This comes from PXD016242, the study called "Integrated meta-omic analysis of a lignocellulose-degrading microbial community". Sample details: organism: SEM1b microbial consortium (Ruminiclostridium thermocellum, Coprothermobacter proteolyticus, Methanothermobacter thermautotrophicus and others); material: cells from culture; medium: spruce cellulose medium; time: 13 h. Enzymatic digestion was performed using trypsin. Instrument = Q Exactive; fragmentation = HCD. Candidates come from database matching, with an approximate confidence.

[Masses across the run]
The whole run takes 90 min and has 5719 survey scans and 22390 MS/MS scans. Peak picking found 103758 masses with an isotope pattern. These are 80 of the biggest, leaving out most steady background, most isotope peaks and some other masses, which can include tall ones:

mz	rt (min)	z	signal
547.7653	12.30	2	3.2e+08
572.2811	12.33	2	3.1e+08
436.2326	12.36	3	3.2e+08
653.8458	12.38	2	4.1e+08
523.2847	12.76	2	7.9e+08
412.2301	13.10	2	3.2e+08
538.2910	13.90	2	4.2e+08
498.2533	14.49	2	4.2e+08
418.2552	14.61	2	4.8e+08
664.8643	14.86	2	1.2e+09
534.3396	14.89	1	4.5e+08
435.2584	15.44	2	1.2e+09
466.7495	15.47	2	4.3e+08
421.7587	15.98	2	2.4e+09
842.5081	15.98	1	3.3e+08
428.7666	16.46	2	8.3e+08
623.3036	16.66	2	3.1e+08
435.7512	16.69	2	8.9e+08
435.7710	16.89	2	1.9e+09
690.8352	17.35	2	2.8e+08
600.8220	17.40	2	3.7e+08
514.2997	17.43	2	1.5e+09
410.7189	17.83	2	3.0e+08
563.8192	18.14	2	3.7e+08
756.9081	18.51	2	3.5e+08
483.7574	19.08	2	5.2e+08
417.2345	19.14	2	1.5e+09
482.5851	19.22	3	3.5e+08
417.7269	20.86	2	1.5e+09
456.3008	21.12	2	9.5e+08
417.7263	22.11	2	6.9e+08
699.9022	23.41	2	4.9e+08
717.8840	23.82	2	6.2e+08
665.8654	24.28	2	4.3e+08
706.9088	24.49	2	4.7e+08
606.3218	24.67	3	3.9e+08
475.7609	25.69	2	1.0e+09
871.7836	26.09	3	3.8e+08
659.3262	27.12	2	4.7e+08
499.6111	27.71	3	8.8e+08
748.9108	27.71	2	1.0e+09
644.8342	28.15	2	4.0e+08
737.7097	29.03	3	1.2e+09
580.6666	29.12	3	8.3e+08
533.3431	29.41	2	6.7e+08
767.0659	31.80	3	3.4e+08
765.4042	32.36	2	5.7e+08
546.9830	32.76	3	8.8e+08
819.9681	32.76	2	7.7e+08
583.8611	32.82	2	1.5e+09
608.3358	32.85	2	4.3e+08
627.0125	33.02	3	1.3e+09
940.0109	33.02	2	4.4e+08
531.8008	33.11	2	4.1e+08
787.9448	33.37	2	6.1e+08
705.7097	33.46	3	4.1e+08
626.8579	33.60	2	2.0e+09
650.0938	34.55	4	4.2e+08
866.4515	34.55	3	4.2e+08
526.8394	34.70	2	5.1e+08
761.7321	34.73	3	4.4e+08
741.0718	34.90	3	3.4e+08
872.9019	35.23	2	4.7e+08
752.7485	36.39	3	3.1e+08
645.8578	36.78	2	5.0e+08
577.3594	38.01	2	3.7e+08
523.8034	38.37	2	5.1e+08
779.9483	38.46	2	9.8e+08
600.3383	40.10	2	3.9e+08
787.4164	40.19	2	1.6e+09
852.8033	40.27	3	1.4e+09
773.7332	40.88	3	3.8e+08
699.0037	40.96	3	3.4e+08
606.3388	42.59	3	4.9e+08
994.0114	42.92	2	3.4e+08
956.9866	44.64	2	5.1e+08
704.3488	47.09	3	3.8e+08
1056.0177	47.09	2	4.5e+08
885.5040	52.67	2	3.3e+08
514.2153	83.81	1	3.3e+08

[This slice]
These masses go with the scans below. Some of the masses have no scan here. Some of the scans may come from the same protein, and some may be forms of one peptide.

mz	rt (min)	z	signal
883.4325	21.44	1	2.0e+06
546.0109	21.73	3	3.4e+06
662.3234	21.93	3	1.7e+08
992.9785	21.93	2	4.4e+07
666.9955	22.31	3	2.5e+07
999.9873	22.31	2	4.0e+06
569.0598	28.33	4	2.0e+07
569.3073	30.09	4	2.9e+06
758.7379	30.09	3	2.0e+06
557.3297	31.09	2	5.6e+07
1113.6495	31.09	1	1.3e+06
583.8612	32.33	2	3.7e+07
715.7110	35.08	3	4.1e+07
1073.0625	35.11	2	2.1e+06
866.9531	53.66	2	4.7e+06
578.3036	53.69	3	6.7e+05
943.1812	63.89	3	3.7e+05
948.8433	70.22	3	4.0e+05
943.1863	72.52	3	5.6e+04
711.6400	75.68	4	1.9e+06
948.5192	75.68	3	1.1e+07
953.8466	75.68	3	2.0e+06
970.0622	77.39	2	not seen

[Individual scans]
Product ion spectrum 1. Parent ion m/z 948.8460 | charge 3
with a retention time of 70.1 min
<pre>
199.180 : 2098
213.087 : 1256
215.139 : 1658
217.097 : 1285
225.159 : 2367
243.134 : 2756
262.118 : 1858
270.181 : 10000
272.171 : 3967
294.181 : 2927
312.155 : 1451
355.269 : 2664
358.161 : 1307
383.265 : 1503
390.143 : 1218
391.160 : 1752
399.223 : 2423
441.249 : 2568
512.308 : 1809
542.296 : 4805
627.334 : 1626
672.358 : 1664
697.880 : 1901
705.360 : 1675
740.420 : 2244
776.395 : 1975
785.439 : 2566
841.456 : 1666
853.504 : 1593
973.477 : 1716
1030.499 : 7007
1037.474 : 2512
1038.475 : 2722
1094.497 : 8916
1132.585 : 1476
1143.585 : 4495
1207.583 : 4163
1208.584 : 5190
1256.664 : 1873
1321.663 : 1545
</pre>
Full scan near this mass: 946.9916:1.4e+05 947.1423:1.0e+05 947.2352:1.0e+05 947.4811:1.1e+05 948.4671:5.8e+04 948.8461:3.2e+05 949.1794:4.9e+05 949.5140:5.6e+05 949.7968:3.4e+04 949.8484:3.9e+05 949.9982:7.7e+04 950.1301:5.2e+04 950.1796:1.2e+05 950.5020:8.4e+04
Shortlist:
  IGVIEN[Deamidated]LIDKVDTLIIGGGM[Oxidation]AYTFFK (high, 95%)
From: Phosphoglycerate kinase (pgk, A3DBQ0, Acetivibrio thermocellus)
Peaks accounted for:
<pre>
199.180 : 2098 [?]
213.087 : 1256 [?]
215.139 : 1658 [int TL]
217.097 : 1285 [?]
225.159 : 2367 [?]
243.134 : 2756 [int IE]
262.118 : 1858 [?]
270.181 : 10000 [b3]
272.171 : 3967 [?]
294.181 : 2927 [y2]
312.155 : 1451 [?]
355.269 : 2664 [a4]
358.161 : 1307 [int IEN[Deamidated]]
383.265 : 1503 [b4]
390.143 : 1218 [?]
391.160 : 1752 [?]
399.223 : 2423 [int GVIE]
441.249 : 2568 [y3]
512.308 : 1809 [b5]
542.296 : 4805 [y4]
627.334 : 1626 [b6]
672.358 : 1664 [?]
697.880 : 1901 [b13-NH3^2]
705.360 : 1675 [y5]
740.420 : 2244 [b7]
776.395 : 1975 [y6]
785.439 : 2566 [?]
841.456 : 1666 [?]
853.504 : 1593 [b8]
973.477 : 1716 [y9-CH4SO]
1030.499 : 7007 [y10-CH4SO]
1037.474 : 2512 [y9]
1038.475 : 2722 [y9 13C]
1094.497 : 8916 [y10]
1132.585 : 1476 [?]
1143.585 : 4495 [y11-CH4SO]
1207.583 : 4163 [y11]
1208.584 : 5190 [y11 13C]
1256.664 : 1873 [y12-CH4SO]
1321.663 : 1545 [?]
</pre>

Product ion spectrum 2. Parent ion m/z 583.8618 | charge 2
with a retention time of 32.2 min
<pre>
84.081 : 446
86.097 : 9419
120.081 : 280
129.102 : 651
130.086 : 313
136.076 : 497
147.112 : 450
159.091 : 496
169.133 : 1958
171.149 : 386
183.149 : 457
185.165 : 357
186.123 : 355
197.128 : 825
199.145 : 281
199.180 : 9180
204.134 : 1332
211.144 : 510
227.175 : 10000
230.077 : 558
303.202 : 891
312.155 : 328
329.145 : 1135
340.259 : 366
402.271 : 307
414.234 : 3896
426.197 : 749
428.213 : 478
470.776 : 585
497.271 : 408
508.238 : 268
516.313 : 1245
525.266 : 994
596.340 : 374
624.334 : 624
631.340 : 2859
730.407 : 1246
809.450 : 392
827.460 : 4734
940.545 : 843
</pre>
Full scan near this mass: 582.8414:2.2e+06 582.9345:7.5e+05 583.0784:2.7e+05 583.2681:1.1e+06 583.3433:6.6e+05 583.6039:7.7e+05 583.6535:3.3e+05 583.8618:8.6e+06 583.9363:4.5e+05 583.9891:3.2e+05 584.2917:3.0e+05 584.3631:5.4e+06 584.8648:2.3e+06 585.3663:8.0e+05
Shortlist:
  LLLPVDNVVGK (very high, 99%)
From: Phosphoglycerate kinase (pgk, A3DBQ0, Acetivibrio thermocellus)
Peaks accounted for:
<pre>
84.081 : 446 [imm K-NH3]
86.097 : 9419 [imm L/I]
120.081 : 280 [?]
129.102 : 651 [y1-H2O]
130.086 : 313 [y1-NH3]
136.076 : 497 [?]
147.112 : 450 [y1]
159.091 : 496 [?]
169.133 : 1958 [int PV-CO]
171.149 : 386 [int VV-CO]
183.149 : 457 [int LP-CO]
185.165 : 357 [?]
186.123 : 355 [y2-H2O]
197.128 : 825 [int PV]
199.145 : 281 [int VV]
199.180 : 9180 [a2]
204.134 : 1332 [y2]
211.144 : 510 [int LP]
227.175 : 10000 [b2]
230.077 : 558 [int DN]
303.202 : 891 [y3]
312.155 : 328 [int PVD]
329.145 : 1135 [int VDN]
340.259 : 366 [b3]
402.271 : 307 [y4]
414.234 : 3896 [y8^2]
426.197 : 749 [int PVDN]
428.213 : 478 [int VDNV]
470.776 : 585 [y9^2]
497.271 : 408 [?]
508.238 : 268 [?]
516.313 : 1245 [y5]
525.266 : 994 [int PVDNV]
596.340 : 374 [?]
624.334 : 624 [int PVDNVV]
631.340 : 2859 [y6]
730.407 : 1246 [y7]
809.450 : 392 [y8-H2O]
827.460 : 4734 [y8]
940.545 : 843 [y9]
</pre>

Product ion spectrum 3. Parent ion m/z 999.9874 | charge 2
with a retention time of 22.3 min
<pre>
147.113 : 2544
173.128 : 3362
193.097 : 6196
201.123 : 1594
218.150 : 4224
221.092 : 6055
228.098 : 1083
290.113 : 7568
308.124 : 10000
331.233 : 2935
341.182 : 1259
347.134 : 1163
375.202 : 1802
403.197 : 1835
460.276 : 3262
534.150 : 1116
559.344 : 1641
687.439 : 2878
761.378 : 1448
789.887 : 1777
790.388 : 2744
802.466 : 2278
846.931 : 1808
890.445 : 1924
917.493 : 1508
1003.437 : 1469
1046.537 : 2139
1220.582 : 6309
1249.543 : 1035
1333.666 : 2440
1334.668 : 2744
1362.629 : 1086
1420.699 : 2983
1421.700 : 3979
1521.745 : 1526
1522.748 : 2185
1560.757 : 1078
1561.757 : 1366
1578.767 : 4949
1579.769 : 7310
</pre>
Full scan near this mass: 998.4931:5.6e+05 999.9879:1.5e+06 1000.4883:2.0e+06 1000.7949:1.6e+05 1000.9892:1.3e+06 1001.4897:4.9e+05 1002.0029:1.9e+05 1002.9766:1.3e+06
Shortlist:
  GYSIGTSLC[Propionamide]EDDKVELAK (high, 90%)
From: Phosphoglycerate kinase (pgk, A3DBQ0, Acetivibrio thermocellus)
Peaks accounted for:
<pre>
147.113 : 2544 [y1]
173.128 : 3362 [?]
193.097 : 6196 [a2]
201.123 : 1594 [y2-NH3]
218.150 : 4224 [y2]
221.092 : 6055 [b2]
228.098 : 1083 [?]
290.113 : 7568 [b3-H2O]
308.124 : 10000 [b3]
331.233 : 2935 [y3]
341.182 : 1259 [?]
347.134 : 1163 [?]
375.202 : 1802 [?]
403.197 : 1835 [b4-H2O]
460.276 : 3262 [y4]
534.150 : 1116 [int C[Propionamide]EDD]
559.344 : 1641 [y5]
687.439 : 2878 [y6]
761.378 : 1448 [y13^2]
789.887 : 1777 [y14^2]
790.388 : 2744 [y14^2 13C]
802.466 : 2278 [y7]
846.931 : 1808 [?]
890.445 : 1924 [?]
917.493 : 1508 [y8]
1003.437 : 1469 [?]
1046.537 : 2139 [y9]
1220.582 : 6309 [y10]
1249.543 : 1035 [?]
1333.666 : 2440 [y11]
1334.668 : 2744 [y11 13C]
1362.629 : 1086 [?]
1420.699 : 2983 [y12]
1421.700 : 3979 [y12 13C]
1521.745 : 1526 [y13]
1522.748 : 2185 [y13 13C]
1560.757 : 1078 [y14-H2O]
1561.757 : 1366 [y14-H2O 13C]
1578.767 : 4949 [y14]
1579.769 : 7310 [y14 13C]
</pre>

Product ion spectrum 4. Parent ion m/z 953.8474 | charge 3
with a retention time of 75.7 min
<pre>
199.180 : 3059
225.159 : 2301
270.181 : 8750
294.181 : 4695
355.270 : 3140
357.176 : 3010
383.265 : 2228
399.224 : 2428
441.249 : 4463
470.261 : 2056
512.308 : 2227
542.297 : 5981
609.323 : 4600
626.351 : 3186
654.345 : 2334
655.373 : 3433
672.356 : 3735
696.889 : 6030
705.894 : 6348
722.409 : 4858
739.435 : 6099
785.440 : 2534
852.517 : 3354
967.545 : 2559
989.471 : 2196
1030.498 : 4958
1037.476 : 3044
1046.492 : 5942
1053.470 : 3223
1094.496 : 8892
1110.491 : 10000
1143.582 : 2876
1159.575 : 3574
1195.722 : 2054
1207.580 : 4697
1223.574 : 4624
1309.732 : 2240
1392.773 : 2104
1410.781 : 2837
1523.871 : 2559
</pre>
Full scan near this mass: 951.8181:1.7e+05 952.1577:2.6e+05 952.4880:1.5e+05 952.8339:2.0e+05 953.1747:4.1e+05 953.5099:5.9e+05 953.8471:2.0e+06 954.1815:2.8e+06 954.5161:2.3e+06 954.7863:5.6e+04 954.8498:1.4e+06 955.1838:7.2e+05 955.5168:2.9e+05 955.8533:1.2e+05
Against scan 1, the neutral mass is about 15.00 Da heavier. Recurring here: that scan's b3, b4, b5, y2, y3 and y4.
Shortlist:
  IGVIENLIDKVDTLIIGGGM[Dioxidation]AYTFFK (high, 85%)
From: Phosphoglycerate kinase (pgk, A3DBQ0, Acetivibrio thermocellus)
Peaks accounted for:
<pre>
199.180 : 3059 [?]
225.159 : 2301 [?]
270.181 : 8750 [b3]
294.181 : 4695 [y2]
355.270 : 3140 [a4]
357.176 : 3010 [int IEN]
383.265 : 2228 [b4]
399.224 : 2428 [int GVIE]
441.249 : 4463 [y3]
470.261 : 2056 [int IENL]
512.308 : 2227 [b5]
542.297 : 5981 [y4]
609.323 : 4600 [b6-NH3]
626.351 : 3186 [b6]
654.345 : 2334 [?]
655.373 : 3433 [b12^2]
672.356 : 3735 [?]
696.889 : 6030 [b13-H2O^2]
705.894 : 6348 [b13^2]
722.409 : 4858 [b7-NH3]
739.435 : 6099 [b7]
785.440 : 2534 [?]
852.517 : 3354 [b8]
967.545 : 2559 [b9]
989.471 : 2196 [?]
1030.498 : 4958 [?]
1037.476 : 3044 [?]
1046.492 : 5942 [?]
1053.470 : 3223 [y9]
1094.496 : 8892 [?]
1110.491 : 10000 [y10]
1143.582 : 2876 [?]
1159.575 : 3574 [?]
1195.722 : 2054 [?]
1207.580 : 4697 [?]
1223.574 : 4624 [y11]
1309.732 : 2240 [b12]
1392.773 : 2104 [b13-H2O]
1410.781 : 2837 [b13]
1523.871 : 2559 [b14]
</pre>

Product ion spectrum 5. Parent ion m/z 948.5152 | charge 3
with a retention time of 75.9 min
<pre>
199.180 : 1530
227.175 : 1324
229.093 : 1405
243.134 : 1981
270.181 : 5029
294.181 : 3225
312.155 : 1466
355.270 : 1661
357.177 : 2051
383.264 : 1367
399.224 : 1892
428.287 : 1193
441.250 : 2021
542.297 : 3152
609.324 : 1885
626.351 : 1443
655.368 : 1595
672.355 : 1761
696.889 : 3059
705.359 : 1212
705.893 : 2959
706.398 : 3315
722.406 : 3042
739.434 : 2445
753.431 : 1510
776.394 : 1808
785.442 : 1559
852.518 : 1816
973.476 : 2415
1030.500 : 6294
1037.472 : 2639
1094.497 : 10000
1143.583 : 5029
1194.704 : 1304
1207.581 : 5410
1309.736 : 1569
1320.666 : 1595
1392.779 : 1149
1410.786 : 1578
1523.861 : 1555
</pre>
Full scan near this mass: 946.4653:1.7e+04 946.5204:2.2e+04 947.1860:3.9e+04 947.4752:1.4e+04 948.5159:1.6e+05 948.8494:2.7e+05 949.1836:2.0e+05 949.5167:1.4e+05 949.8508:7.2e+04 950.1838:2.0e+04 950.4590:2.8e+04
Relative to scan 1, the neutral mass is about 0.99 Da lighter. Shared peaks include scan 1's y2, y3, y4, y5, y6, y9, y10 and y11. Moved by the same mass: that scan's b6 to 626.351, b7 to 739.434, b8 to 852.518.
Shortlist:
  IGVIENLIDKVDTLIIGGGM[Oxidation]AYTFFK (very high, 99%)
From: Phosphoglycerate kinase (pgk, A3DBQ0, Acetivibrio thermocellus)
Peaks accounted for:
<pre>
199.180 : 1530 [int LI-CO]
227.175 : 1324 [int LI]
229.093 : 1405 [?]
243.134 : 1981 [int IE]
270.181 : 5029 [b3]
294.181 : 3225 [y2]
312.155 : 1466 [?]
355.270 : 1661 [a4]
357.177 : 2051 [int IEN]
383.264 : 1367 [b4]
399.224 : 1892 [int GVIE]
428.287 : 1193 [?]
441.250 : 2021 [y3]
542.297 : 3152 [y4]
609.324 : 1885 [b6-NH3]
626.351 : 1443 [b6]
655.368 : 1595 [b12^2]
672.355 : 1761 [?]
696.889 : 3059 [b13-H2O^2]
705.359 : 1212 [y5]
705.893 : 2959 [b13^2]
706.398 : 3315 [b13^2 13C]
722.406 : 3042 [b7-NH3]
739.434 : 2445 [b7]
753.431 : 1510 [b14-H2O^2]
776.394 : 1808 [y6]
785.442 : 1559 [?]
852.518 : 1816 [b8]
973.476 : 2415 [y9-CH4SO]
1030.500 : 6294 [y10-CH4SO]
1037.472 : 2639 [y9]
1094.497 : 10000 [y10]
1143.583 : 5029 [y11-CH4SO]
1194.704 : 1304 [b11]
1207.581 : 5410 [y11]
1309.736 : 1569 [b12]
1320.666 : 1595 [y12]
1392.779 : 1149 [b13-H2O]
1410.786 : 1578 [b13]
1523.861 : 1555 [b14]
</pre>

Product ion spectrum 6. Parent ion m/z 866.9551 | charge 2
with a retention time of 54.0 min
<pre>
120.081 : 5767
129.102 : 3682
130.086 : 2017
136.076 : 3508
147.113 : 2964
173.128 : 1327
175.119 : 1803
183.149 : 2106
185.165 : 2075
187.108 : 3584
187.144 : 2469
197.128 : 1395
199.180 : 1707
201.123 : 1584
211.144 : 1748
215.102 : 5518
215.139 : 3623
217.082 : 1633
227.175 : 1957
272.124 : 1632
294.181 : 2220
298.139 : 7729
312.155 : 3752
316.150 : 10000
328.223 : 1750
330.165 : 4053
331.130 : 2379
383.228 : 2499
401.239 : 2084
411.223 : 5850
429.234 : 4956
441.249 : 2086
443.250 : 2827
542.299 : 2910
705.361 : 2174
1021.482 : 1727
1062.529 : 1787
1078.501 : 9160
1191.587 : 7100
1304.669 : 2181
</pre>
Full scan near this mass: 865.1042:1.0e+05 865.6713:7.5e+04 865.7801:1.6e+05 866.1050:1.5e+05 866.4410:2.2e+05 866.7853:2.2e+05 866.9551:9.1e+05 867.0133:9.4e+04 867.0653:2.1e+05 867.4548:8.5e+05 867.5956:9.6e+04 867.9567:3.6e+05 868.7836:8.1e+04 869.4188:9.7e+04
Compared with scan 5, this peptide measures about 1110.63 Da lighter. Recurring here: scan 5's y2, y3, y4 and y5.
Shortlist:
  VDTLIIGGGMAYTFFK (very high, 99%)
From: Phosphoglycerate kinase (pgk, A3DBQ0, Acetivibrio thermocellus)
Peaks accounted for:
<pre>
120.081 : 5767 [imm F]
129.102 : 3682 [y1-H2O]
130.086 : 2017 [y1-NH3]
136.076 : 3508 [imm Y]
147.113 : 2964 [y1]
173.128 : 1327 [?]
175.119 : 1803 [?]
183.149 : 2106 [?]
185.165 : 2075 [?]
187.108 : 3584 [a2]
187.144 : 2469 [int TL-CO]
197.128 : 1395 [int TL-H2O]
199.180 : 1707 [int LI-CO]
201.123 : 1584 [?]
211.144 : 1748 [?]
215.102 : 5518 [b2]
215.139 : 3623 [int TL]
217.082 : 1633 [int DT]
227.175 : 1957 [int LI]
272.124 : 1632 [?]
294.181 : 2220 [y2]
298.139 : 7729 [b3-H2O]
312.155 : 3752 [int DTL-H2O]
316.150 : 10000 [b3]
328.223 : 1750 [int TLI]
330.165 : 4053 [int DTL]
331.130 : 2379 [?]
383.228 : 2499 [?]
401.239 : 2084 [a4]
411.223 : 5850 [b4-H2O]
429.234 : 4956 [b4]
441.249 : 2086 [y3]
443.250 : 2827 [int DTLI]
542.299 : 2910 [y4]
705.361 : 2174 [y5]
1021.482 : 1727 [y9]
1062.529 : 1787 [?]
1078.501 : 9160 [y10]
1191.587 : 7100 [?]
1304.669 : 2181 [y12]
</pre>

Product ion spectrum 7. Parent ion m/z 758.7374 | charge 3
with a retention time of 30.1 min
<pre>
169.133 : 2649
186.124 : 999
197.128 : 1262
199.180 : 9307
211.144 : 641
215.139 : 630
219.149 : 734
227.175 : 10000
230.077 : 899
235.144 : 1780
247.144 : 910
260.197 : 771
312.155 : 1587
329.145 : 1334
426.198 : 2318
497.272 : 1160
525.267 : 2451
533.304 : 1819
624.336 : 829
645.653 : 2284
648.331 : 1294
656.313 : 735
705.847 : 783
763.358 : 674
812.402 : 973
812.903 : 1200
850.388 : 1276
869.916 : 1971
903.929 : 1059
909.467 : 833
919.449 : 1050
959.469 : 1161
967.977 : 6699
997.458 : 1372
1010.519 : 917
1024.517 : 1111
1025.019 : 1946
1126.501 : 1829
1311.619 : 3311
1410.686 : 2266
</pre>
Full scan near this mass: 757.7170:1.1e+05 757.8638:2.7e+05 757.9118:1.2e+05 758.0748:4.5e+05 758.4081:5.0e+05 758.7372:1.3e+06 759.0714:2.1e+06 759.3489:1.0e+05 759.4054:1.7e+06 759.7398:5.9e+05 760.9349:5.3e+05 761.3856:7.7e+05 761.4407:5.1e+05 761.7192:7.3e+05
Compared with scan 2, this peptide measures about 1107.48 Da heavier. Recurring here: scan 2's b2. Moved by the same mass, divided by the ion's charge: scan 2's y2 to 1311.619 (y11 here), y3 to 1410.686 (y12 here), y8^2 to 967.977 (y17^2 here), y9^2 to 1024.517 (y18^2 here).
Shortlist:
  LLLPVDNVVGKEFSN[Deamidated]DTERK (very high, 99%)
From: Phosphoglycerate kinase (pgk, A3DBQ0, Acetivibrio thermocellus)
Peaks accounted for:
<pre>
169.133 : 2649 [int PV-CO]
186.124 : 999 [int GK]
197.128 : 1262 [int PV]
199.180 : 9307 [a2]
211.144 : 641 [int LP]
215.139 : 630 [?]
219.149 : 734 [?]
227.175 : 10000 [b2]
230.077 : 899 [int DN]
235.144 : 1780 [?]
247.144 : 910 [?]
260.197 : 771 [?]
312.155 : 1587 [int PVD]
329.145 : 1334 [int VDN]
426.198 : 2318 [int PVDN]
497.272 : 1160 [?]
525.267 : 2451 [int PVDNV]
533.304 : 1819 [y4]
624.336 : 829 [int PVDNVV]
645.653 : 2284 [y17^3]
648.331 : 1294 [y5]
656.313 : 735 [y11^2]
705.847 : 783 [y12^2]
763.358 : 674 [y6]
812.402 : 973 [y14^2]
812.903 : 1200 [y14^2 13C]
850.388 : 1276 [y7]
869.916 : 1971 [y15^2]
903.929 : 1059 [?]
909.467 : 833 [?]
919.449 : 1050 [y16^2]
959.469 : 1161 [y17-NH3^2]
967.977 : 6699 [y17^2]
997.458 : 1372 [y8]
1010.519 : 917 [?]
1024.517 : 1111 [y18^2]
1025.019 : 1946 [y18^2 13C]
1126.501 : 1829 [y9]
1311.619 : 3311 [y11]
1410.686 : 2266 [y12]
</pre>

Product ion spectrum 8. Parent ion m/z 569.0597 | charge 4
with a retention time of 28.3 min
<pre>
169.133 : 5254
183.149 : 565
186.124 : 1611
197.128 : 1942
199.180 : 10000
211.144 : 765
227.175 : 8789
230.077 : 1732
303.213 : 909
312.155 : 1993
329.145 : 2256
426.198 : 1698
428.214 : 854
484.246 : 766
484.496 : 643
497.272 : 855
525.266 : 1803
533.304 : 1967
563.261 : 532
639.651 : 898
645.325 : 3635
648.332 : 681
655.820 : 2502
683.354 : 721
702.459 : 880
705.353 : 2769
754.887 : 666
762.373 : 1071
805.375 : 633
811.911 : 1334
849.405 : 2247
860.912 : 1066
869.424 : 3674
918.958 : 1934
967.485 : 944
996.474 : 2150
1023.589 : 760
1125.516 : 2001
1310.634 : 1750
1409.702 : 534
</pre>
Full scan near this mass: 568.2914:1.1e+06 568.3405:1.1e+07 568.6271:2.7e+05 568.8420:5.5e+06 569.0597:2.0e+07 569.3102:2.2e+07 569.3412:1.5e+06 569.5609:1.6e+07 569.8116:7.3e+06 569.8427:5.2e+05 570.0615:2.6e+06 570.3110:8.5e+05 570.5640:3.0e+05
Relative to scan 7, this peptide measures about 0.98 Da lighter. The peaks in common include scan 7's b2, y4 and y5. Shifted by that mass: that scan's y6 to 762.373, y7 to 849.405, y8 to 996.474, y9 to 1125.516, y11 to 1310.634.
Shortlist:
  LLLPVDNVVGKEFSNDTERK (very high, 99%)
From: Phosphoglycerate kinase (pgk, A3DBQ0, Acetivibrio thermocellus)
Peaks accounted for:
<pre>
169.133 : 5254 [int PV-CO]
183.149 : 565 [int LP-CO]
186.124 : 1611 [int GK]
197.128 : 1942 [int PV]
199.180 : 10000 [a2]
211.144 : 765 [int LP]
227.175 : 8789 [b2]
230.077 : 1732 [int DN]
303.213 : 909 [y2]
312.155 : 1993 [int PVD]
329.145 : 2256 [int VDN]
426.198 : 1698 [int PVDN]
428.214 : 854 [int VDNV]
484.246 : 766 [y17^4]
484.496 : 643 [y17^4 13C]
497.272 : 855 [?]
525.266 : 1803 [int PVDNV]
533.304 : 1967 [y4]
563.261 : 532 [y9^2]
639.651 : 898 [?]
645.325 : 3635 [y17^3]
648.332 : 681 [y5]
655.820 : 2502 [y11^2]
683.354 : 721 [?]
702.459 : 880 [?]
705.353 : 2769 [y12^2]
754.887 : 666 [y13^2]
762.373 : 1071 [y6]
805.375 : 633 [?]
811.911 : 1334 [y14^2]
849.405 : 2247 [y7]
860.912 : 1066 [y15-NH3^2]
869.424 : 3674 [y15^2]
918.958 : 1934 [y16^2]
967.485 : 944 [y17^2]
996.474 : 2150 [y8]
1023.589 : 760 [?]
1125.516 : 2001 [y9]
1310.634 : 1750 [y11]
1409.702 : 534 [y12]
</pre>

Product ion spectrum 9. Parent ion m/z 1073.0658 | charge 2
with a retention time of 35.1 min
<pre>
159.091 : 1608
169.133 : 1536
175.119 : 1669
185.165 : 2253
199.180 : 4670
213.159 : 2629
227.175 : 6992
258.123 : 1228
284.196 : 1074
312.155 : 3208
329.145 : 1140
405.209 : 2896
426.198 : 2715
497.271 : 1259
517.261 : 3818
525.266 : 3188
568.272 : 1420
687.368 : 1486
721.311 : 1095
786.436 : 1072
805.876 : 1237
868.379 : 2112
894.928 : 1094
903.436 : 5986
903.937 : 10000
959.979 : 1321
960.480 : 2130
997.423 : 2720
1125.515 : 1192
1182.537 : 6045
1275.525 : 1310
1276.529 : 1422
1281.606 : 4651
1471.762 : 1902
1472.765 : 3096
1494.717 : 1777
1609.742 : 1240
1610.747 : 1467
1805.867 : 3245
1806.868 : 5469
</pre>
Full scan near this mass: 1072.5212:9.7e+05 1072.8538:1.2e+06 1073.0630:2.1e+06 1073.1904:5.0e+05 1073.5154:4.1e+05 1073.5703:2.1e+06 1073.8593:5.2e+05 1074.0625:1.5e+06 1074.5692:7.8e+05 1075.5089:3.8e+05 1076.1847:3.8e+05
Compared with scan 8, this peptide measures about 128.09 Da lighter. Recurring here: scan 8's b2. Moved by the same mass: that scan's y2 to 175.119 (y1 here), y4 to 405.209 (y3 here), y7 to 721.311 (y6 here), y8 to 868.379 (y7 here), y9 to 997.423 (y8 here).
Shortlist:
  LLLPVDNVVGKEFSNDTER (very high, 99%)
From: Phosphoglycerate kinase (pgk, A3DBQ0, Acetivibrio thermocellus)
Peaks accounted for:
<pre>
159.091 : 1608 [?]
169.133 : 1536 [?]
175.119 : 1669 [y1]
185.165 : 2253 [?]
199.180 : 4670 [a2]
213.159 : 2629 [?]
227.175 : 6992 [b2]
258.123 : 1228 [?]
284.196 : 1074 [?]
312.155 : 3208 [int PVD]
329.145 : 1140 [int VDN]
405.209 : 2896 [y3]
426.198 : 2715 [int PVDN]
497.271 : 1259 [?]
517.261 : 3818 [?]
525.266 : 3188 [int PVDNV]
568.272 : 1420 [?]
687.368 : 1486 [?]
721.311 : 1095 [y6]
786.436 : 1072 [?]
805.876 : 1237 [?]
868.379 : 2112 [y7]
894.928 : 1094 [y16-NH3^2]
903.436 : 5986 [y16^2]
903.937 : 10000 [y16^2 13C]
959.979 : 1321 [y17^2]
960.480 : 2130 [y17^2 13C]
997.423 : 2720 [y8]
1125.515 : 1192 [y9]
1182.537 : 6045 [y10]
1275.525 : 1310 [?]
1276.529 : 1422 [?]
1281.606 : 4651 [y11]
1471.762 : 1902 [?]
1472.765 : 3096 [?]
1494.717 : 1777 [y13]
1609.742 : 1240 [y14]
1610.747 : 1467 [y14 13C]
1805.867 : 3245 [y16]
1806.868 : 5469 [y16 13C]
</pre>

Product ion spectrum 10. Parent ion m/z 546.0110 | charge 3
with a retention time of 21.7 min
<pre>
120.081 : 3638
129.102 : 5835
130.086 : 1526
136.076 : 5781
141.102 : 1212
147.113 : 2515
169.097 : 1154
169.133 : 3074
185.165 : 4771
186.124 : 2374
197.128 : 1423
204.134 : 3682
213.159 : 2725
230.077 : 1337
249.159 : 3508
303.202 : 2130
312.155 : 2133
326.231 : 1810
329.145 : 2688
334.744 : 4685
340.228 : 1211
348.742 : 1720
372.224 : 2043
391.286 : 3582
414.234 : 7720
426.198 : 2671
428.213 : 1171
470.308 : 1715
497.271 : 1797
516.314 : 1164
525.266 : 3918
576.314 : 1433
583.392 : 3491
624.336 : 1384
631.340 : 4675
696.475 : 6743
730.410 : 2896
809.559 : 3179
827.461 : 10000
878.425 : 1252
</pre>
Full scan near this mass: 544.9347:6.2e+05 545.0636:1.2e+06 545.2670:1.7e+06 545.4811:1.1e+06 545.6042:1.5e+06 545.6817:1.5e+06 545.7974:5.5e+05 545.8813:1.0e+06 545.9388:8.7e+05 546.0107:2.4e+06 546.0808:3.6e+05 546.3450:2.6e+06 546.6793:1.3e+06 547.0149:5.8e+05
Against scan 2, this peptide measures about 469.30 Da heavier. The peaks in common include that scan's y1, y2, y3, y5, y6, y7, y8 and y8^2. Moved by the same mass: scan 2's b2 to 696.475 (b6 here), b3 to 809.559 (b7 here).
Shortlist:
  K[Carbamidomethyl]GVKLLLPVDNVVGK (low, 55%)
  KGVK[Carbamidomethyl]LLLPVDNVVGK (very low, 20%)
From: Phosphoglycerate kinase (pgk, A3DBQ0, Acetivibrio thermocellus), if the peptide is right
Fragments explained for the leading candidate:
<pre>
120.081 : 3638 [?]
129.102 : 5835 [y1-H2O]
130.086 : 1526 [y1-NH3]
136.076 : 5781 [?]
141.102 : 1212 [?]
147.113 : 2515 [y1]
169.097 : 1154 [?]
169.133 : 3074 [int PV-CO]
185.165 : 4771 [?]
186.124 : 2374 [y2-H2O]
197.128 : 1423 [int PV]
204.134 : 3682 [y2]
213.159 : 2725 [?]
230.077 : 1337 [int DN]
249.159 : 3508 [?]
303.202 : 2130 [y3]
312.155 : 2133 [int PVD]
326.231 : 1810 [?]
329.145 : 2688 [int VDN]
334.744 : 4685 [?]
340.228 : 1211 [b6-NH3^2]
348.742 : 1720 [b6^2]
372.224 : 2043 [?]
391.286 : 3582 [?]
414.234 : 7720 [y8^2]
426.198 : 2671 [int PVDN]
428.213 : 1171 [int VDNV]
470.308 : 1715 [b4]
497.271 : 1797 [?]
516.314 : 1164 [y5]
525.266 : 3918 [int PVDNV]
576.314 : 1433 [?]
583.392 : 3491 [b5]
624.336 : 1384 [int PVDNVV]
631.340 : 4675 [y6]
696.475 : 6743 [b6]
730.410 : 2896 [y7]
809.559 : 3179 [b7]
827.461 : 10000 [y8]
878.425 : 1252 [?]
</pre>

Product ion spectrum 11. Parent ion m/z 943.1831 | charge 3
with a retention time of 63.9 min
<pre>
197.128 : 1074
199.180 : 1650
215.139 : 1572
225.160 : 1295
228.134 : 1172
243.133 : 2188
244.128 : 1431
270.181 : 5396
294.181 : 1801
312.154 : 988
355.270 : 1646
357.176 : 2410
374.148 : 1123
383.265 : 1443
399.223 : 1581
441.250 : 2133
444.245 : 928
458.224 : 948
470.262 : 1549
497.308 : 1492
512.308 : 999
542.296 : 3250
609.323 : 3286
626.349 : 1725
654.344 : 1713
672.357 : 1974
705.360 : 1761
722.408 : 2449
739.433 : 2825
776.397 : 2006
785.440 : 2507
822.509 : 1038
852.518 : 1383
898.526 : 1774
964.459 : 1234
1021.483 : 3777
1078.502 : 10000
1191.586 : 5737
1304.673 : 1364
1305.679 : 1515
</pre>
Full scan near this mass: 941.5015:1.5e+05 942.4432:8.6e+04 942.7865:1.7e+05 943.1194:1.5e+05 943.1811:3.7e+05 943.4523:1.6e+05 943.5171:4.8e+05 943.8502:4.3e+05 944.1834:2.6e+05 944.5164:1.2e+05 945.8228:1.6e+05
Against scan 5, the neutral mass is about 16.00 Da lighter. The peaks in common include that scan's b6, b7, b8, y2, y3, y4, y5 and y6. Moved by the same mass: scan 5's y9 to 1021.483, y10 to 1078.502, y11 to 1191.586, y12 to 1304.673.
Shortlist:
  IGVIENLIDKVDTLIIGGGMAYTFFK (very high, 99%)
From: Phosphoglycerate kinase (pgk, A3DBQ0, Acetivibrio thermocellus)
Peaks accounted for:
<pre>
197.128 : 1074 [int TL-H2O]
199.180 : 1650 [?]
215.139 : 1572 [int TL]
225.160 : 1295 [?]
228.134 : 1172 [int NL]
243.133 : 2188 [int IE]
244.128 : 1431 [int DK]
270.181 : 5396 [b3]
294.181 : 1801 [y2]
312.154 : 988 [?]
355.270 : 1646 [a4]
357.176 : 2410 [int IEN]
374.148 : 1123 [?]
383.265 : 1443 [b4]
399.223 : 1581 [int GVIE]
441.250 : 2133 [y3]
444.245 : 928 [int KVDT]
458.224 : 948 [int DKVD]
470.262 : 1549 [int IENL]
497.308 : 1492 [?]
512.308 : 999 [b5]
542.296 : 3250 [y4]
609.323 : 3286 [b6-NH3]
626.349 : 1725 [b6]
654.344 : 1713 [?]
672.357 : 1974 [?]
705.360 : 1761 [y5]
722.408 : 2449 [b7-NH3]
739.433 : 2825 [b7]
776.397 : 2006 [y6]
785.440 : 2507 [?]
822.509 : 1038 [?]
852.518 : 1383 [b8]
898.526 : 1774 [?]
964.459 : 1234 [y8]
1021.483 : 3777 [y9]
1078.502 : 10000 [y10]
1191.586 : 5737 [y11]
1304.673 : 1364 [y12]
1305.679 : 1515 [y12 13C]
</pre>

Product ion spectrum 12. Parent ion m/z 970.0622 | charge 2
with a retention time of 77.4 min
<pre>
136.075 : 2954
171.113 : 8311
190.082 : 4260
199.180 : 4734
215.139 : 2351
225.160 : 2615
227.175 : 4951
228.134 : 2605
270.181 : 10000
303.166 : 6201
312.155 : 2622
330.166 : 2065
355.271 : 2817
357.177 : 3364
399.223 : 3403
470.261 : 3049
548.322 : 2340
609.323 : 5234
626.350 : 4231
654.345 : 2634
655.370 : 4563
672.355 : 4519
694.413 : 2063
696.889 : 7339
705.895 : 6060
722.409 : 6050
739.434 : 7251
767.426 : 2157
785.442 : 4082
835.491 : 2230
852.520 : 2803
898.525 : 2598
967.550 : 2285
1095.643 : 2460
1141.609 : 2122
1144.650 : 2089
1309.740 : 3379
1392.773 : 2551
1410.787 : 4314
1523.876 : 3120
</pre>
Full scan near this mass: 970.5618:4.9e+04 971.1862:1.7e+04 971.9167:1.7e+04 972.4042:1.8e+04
Against scan 11, this peptide measures about 888.42 Da lighter. Recurring here: scan 11's b3, b6, b7 and b8. Moved by the same mass: that scan's y10 to 190.082 (y3 here), y11 to 303.166 (y4 here).
Shortlist:
  IGVIENLIDKVDTLIIGGG (very high, 99%)
From: Phosphoglycerate kinase (pgk, A3DBQ0, Acetivibrio thermocellus)
Peaks accounted for:
<pre>
136.075 : 2954 [?]
171.113 : 8311 [b2]
190.082 : 4260 [y3]
199.180 : 4734 [int LI-CO]
215.139 : 2351 [int TL]
225.160 : 2615 [?]
227.175 : 4951 [int LI]
228.134 : 2605 [int NL]
270.181 : 10000 [b3]
303.166 : 6201 [y4]
312.155 : 2622 [int DTL-H2O]
330.166 : 2065 [int DTL]
355.271 : 2817 [?]
357.177 : 3364 [int IEN]
399.223 : 3403 [int GVIE]
470.261 : 3049 [int IENL]
548.322 : 2340 [b10^2]
609.323 : 5234 [b6-NH3]
626.350 : 4231 [b6]
654.345 : 2634 [?]
655.370 : 4563 [b12^2]
672.355 : 4519 [?]
694.413 : 2063 [?]
696.889 : 7339 [b13-H2O^2]
705.895 : 6060 [b13^2]
722.409 : 6050 [b7-NH3]
739.434 : 7251 [b7]
767.426 : 2157 [?]
785.442 : 4082 [?]
835.491 : 2230 [b8-NH3]
852.520 : 2803 [b8]
898.525 : 2598 [?]
967.550 : 2285 [b9]
1095.643 : 2460 [b10]
1141.609 : 2122 [?]
1144.650 : 2089 [?]
1309.740 : 3379 [b12]
1392.773 : 2551 [b13-H2O]
1410.787 : 4314 [b13]
1523.876 : 3120 [b14]
</pre>

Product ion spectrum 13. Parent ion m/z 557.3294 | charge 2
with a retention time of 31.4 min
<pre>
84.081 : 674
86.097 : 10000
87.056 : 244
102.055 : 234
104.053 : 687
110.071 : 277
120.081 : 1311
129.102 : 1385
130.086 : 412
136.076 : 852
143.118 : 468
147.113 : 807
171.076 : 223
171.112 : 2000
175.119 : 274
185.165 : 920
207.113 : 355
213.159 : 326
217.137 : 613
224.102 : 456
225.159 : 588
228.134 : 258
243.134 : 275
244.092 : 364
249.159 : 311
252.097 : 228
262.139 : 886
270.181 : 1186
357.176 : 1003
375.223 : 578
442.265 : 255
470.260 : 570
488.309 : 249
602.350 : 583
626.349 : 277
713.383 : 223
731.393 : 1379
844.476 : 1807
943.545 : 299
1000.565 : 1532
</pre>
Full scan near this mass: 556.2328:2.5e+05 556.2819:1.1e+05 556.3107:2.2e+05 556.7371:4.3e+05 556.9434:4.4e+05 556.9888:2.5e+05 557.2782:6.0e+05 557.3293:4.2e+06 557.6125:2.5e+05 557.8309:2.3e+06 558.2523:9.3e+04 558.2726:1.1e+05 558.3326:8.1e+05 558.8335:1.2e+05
Relative to scan 12, the neutral mass is about 825.47 Da lighter. Shared peaks include scan 12's b2, b3 and b6.
Shortlist:
  IGVIENLIDK (very high, 99%)
From: Phosphoglycerate kinase (pgk, A3DBQ0, Acetivibrio thermocellus)
Peaks accounted for:
<pre>
84.081 : 674 [imm K-NH3]
86.097 : 10000 [imm L/I]
87.056 : 244 [imm N]
102.055 : 234 [imm E]
104.053 : 687 [?]
110.071 : 277 [?]
120.081 : 1311 [?]
129.102 : 1385 [y1-H2O]
130.086 : 412 [y1-NH3]
136.076 : 852 [?]
143.118 : 468 [a2]
147.113 : 807 [y1]
171.076 : 223 [?]
171.112 : 2000 [b2]
175.119 : 274 [?]
185.165 : 920 [int VI-CO]
207.113 : 355 [?]
213.159 : 326 [int VI]
217.137 : 613 [?]
224.102 : 456 [?]
225.159 : 588 [?]
228.134 : 258 [int NL]
243.134 : 275 [int IE]
244.092 : 364 [int EN]
249.159 : 311 [?]
252.097 : 228 [?]
262.139 : 886 [y2]
270.181 : 1186 [b3]
357.176 : 1003 [int IEN]
375.223 : 578 [y3]
442.265 : 255 [?]
470.260 : 570 [int IENL]
488.309 : 249 [y4]
602.350 : 583 [y5]
626.349 : 277 [b6]
713.383 : 223 [y6-H2O]
731.393 : 1379 [y6]
844.476 : 1807 [y7]
943.545 : 299 [y8]
1000.565 : 1532 [y9]
</pre>

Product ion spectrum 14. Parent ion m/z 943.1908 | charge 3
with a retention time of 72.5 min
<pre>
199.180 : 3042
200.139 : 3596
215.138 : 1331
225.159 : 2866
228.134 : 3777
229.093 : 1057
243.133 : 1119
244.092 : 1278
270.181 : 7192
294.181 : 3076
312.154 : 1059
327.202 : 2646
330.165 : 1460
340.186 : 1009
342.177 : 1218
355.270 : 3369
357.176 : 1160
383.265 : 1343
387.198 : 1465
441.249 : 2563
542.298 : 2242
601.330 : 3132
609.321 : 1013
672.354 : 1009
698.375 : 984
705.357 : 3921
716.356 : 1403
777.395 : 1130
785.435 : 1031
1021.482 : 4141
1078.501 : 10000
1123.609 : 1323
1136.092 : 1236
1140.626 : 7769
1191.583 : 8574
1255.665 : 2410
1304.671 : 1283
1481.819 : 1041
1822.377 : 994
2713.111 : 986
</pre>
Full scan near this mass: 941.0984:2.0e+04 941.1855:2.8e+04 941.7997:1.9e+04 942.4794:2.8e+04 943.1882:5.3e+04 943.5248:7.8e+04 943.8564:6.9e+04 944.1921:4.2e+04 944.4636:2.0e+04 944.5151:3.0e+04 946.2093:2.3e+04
Same precursor as scan 11, but 9 min later. The peaks in common include that scan's y2, y3, y4, y5, y9, y10, y11 and y12.
Shortlist:
  IGVIENLIDKVDTLIIGGGMAYTFFK (high, 90%)
From: Phosphoglycerate kinase (pgk, A3DBQ0, Acetivibrio thermocellus)
Peaks accounted for:
<pre>
199.180 : 3042 [?]
200.139 : 3596 [int NL-CO]
215.138 : 1331 [int TL]
225.159 : 2866 [?]
228.134 : 3777 [int NL]
229.093 : 1057 [?]
243.133 : 1119 [int IE]
244.092 : 1278 [int EN]
270.181 : 7192 [b3]
294.181 : 3076 [y2]
312.154 : 1059 [int DTL-H2O]
327.202 : 2646 [?]
330.165 : 1460 [int DTL]
340.186 : 1009 [?]
342.177 : 1218 [?]
355.270 : 3369 [a4]
357.176 : 1160 [int IEN]
383.265 : 1343 [b4]
387.198 : 1465 [?]
441.249 : 2563 [y3]
542.298 : 2242 [y4]
601.330 : 3132 [?]
609.321 : 1013 [b6-NH3]
672.354 : 1009 [?]
698.375 : 984 [?]
705.357 : 3921 [y5]
716.356 : 1403 [?]
777.395 : 1130 [?]
785.435 : 1031 [?]
1021.482 : 4141 [y9]
1078.501 : 10000 [y10]
1123.609 : 1323 [?]
1136.092 : 1236 [?]
1140.626 : 7769 [?]
1191.583 : 8574 [y11]
1255.665 : 2410 [?]
1304.671 : 1283 [y12]
1481.819 : 1041 [?]
1822.377 : 994 [?]
2713.111 : 986 [?]
</pre>

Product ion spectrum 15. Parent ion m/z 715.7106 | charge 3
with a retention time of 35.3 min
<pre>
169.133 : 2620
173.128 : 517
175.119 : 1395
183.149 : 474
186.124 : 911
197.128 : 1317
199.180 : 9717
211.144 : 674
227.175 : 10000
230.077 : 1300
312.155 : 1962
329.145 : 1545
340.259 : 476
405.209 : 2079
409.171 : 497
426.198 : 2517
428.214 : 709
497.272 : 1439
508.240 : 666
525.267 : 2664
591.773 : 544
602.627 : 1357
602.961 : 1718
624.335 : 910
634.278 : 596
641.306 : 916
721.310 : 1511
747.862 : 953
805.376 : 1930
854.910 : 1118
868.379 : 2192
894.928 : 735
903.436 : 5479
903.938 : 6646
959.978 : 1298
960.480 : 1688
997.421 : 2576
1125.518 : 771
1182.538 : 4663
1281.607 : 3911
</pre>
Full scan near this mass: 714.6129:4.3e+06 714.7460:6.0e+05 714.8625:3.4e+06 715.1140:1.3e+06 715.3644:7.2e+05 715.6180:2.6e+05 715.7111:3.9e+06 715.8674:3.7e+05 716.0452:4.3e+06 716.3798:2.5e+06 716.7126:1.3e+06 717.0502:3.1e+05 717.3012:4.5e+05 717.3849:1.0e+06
The same neutral mass as scan 9, at another charge and at about the same time. The peaks in common include scan 9's y6, y7, y8, y9, y10, y11, y16^2 and y17^2.
Shortlist:
  LLLPVDNVVGKEFSNDTER (very high, 99%)
From: Phosphoglycerate kinase (pgk, A3DBQ0, Acetivibrio thermocellus)
Peaks accounted for:
<pre>
169.133 : 2620 [int PV-CO]
173.128 : 517 [?]
175.119 : 1395 [y1]
183.149 : 474 [int LP-CO]
186.124 : 911 [int GK]
197.128 : 1317 [int PV]
199.180 : 9717 [a2]
211.144 : 674 [int LP]
227.175 : 10000 [b2]
230.077 : 1300 [int DN]
312.155 : 1962 [int PVD]
329.145 : 1545 [int VDN]
340.259 : 476 [b3]
405.209 : 2079 [y3]
409.171 : 497 [?]
426.198 : 2517 [int PVDN]
428.214 : 709 [int VDNV]
497.272 : 1439 [?]
508.240 : 666 [?]
525.267 : 2664 [int PVDNV]
591.773 : 544 [y10^2]
602.627 : 1357 [y16^3]
602.961 : 1718 [y16^3 13C]
624.335 : 910 [int PVDNVV]
634.278 : 596 [y5]
641.306 : 916 [y11^2]
721.310 : 1511 [y6]
747.862 : 953 [y13^2]
805.376 : 1930 [y14^2]
854.910 : 1118 [y15^2]
868.379 : 2192 [y7]
894.928 : 735 [y16-NH3^2]
903.436 : 5479 [y16^2]
903.938 : 6646 [y16^2 13C]
959.978 : 1298 [y17^2]
960.480 : 1688 [y17^2 13C]
997.421 : 2576 [y8]
1125.518 : 771 [y9]
1182.538 : 4663 [y10]
1281.607 : 3911 [y11]
</pre>

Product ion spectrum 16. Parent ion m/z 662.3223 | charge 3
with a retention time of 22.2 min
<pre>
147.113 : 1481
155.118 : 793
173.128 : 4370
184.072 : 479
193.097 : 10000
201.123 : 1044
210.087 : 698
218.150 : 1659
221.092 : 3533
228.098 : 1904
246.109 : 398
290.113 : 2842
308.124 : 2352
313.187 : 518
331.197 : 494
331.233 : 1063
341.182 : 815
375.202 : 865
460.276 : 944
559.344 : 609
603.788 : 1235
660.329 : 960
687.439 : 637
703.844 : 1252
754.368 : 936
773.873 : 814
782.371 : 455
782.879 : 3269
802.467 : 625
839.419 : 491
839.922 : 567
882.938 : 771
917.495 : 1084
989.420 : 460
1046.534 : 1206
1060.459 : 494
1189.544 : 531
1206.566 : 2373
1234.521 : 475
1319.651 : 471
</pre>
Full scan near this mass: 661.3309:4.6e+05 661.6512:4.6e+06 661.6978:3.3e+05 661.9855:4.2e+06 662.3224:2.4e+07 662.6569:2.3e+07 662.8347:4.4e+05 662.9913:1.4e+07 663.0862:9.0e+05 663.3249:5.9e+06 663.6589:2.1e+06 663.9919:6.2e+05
Compared with scan 3, this peptide measures about 14.02 Da lighter. Shared peaks include scan 3's y2, y3, y4, y5, y6, y7, y8 and y9. Shifted by that mass, divided by the ion's charge: scan 3's y10 to 1206.566, y11 to 1319.651, y13^2 to 754.368, y14^2 to 782.879.
Shortlist:
  GYSIGTSLC[Carbamidomethyl]EDDKVELAK (very high, 99%)
From: Phosphoglycerate kinase (pgk, A3DBQ0, Acetivibrio thermocellus)
Peaks accounted for:
<pre>
147.113 : 1481 [y1]
155.118 : 793 [?]
173.128 : 4370 [?]
184.072 : 479 [?]
193.097 : 10000 [a2]
201.123 : 1044 [y2-NH3]
210.087 : 698 [?]
218.150 : 1659 [y2]
221.092 : 3533 [b2]
228.098 : 1904 [int GTS-H2O]
246.109 : 398 [int GTS]
290.113 : 2842 [b3-H2O]
308.124 : 2352 [b3]
313.187 : 518 [?]
331.197 : 494 [?]
331.233 : 1063 [y3]
341.182 : 815 [?]
375.202 : 865 [?]
460.276 : 944 [y4]
559.344 : 609 [y5]
603.788 : 1235 [y10^2]
660.329 : 960 [y11^2]
687.439 : 637 [y6]
703.844 : 1252 [y12^2]
754.368 : 936 [y13^2]
773.873 : 814 [y14-H2O^2]
782.371 : 455 [?]
782.879 : 3269 [y14^2]
802.467 : 625 [y7]
839.419 : 491 [y15^2]
839.922 : 567 [y15^2 13C]
882.938 : 771 [y16^2]
917.495 : 1084 [y8]
989.420 : 460 [?]
1046.534 : 1206 [y9]
1060.459 : 494 [?]
1189.544 : 531 [y10-NH3]
1206.566 : 2373 [y10]
1234.521 : 475 [?]
1319.651 : 471 [y11]
</pre>

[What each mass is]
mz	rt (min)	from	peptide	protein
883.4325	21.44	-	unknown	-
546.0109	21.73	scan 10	K[Carbamidomethyl]GVKLLLPVDNVVGK (uncertain)	pgk, if the peptide is right
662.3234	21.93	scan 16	GYSIGTSLC[Carbamidomethyl]EDDKVELAK	pgk
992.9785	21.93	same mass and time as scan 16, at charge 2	GYSIGTSLC[Carbamidomethyl]EDDKVELAK	pgk
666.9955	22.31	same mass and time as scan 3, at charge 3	GYSIGTSLC[Propionamide]EDDKVELAK	pgk
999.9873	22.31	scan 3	GYSIGTSLC[Propionamide]EDDKVELAK	pgk
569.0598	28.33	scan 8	LLLPVDNVVGKEFSNDTERK	pgk
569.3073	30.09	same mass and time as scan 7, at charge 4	LLLPVDNVVGKEFSN[Deamidated]DTERK	pgk
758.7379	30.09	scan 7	LLLPVDNVVGKEFSN[Deamidated]DTERK	pgk
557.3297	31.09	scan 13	IGVIENLIDK	pgk
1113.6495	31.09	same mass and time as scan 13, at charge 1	IGVIENLIDK	pgk
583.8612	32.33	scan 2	LLLPVDNVVGK	pgk
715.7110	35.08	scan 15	LLLPVDNVVGKEFSNDTER	pgk
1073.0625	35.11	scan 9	LLLPVDNVVGKEFSNDTER	pgk
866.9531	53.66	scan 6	VDTLIIGGGMAYTFFK	pgk
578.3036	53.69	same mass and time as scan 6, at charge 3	VDTLIIGGGMAYTFFK	pgk
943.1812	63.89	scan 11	IGVIENLIDKVDTLIIGGGMAYTFFK	pgk
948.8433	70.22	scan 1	IGVIEN[Deamidated]LIDKVDTLIIGGGM[Oxidation]AYTFFK	pgk
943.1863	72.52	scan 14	IGVIENLIDKVDTLIIGGGMAYTFFK	pgk
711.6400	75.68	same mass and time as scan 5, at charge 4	IGVIENLIDKVDTLIIGGGM[Oxidation]AYTFFK	pgk
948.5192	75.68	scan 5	IGVIENLIDKVDTLIIGGGM[Oxidation]AYTFFK	pgk
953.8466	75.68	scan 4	IGVIENLIDKVDTLIIGGGM[Dioxidation]AYTFFK	pgk
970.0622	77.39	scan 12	IGVIENLIDKVDTLIIGGG	pgk

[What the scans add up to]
- Scans 1, 2, 3, 4, 5, 6, 7, 8, 9, 11, 12, 13, 14, 15 and 16: 8 peptides of Phosphoglycerate kinase (pgk, A3DBQ0, Acetivibrio thermocellus). These scans cover residues 206-231, 234-251 and 264-283 of its 397 residues. Scan 10 may belong here too.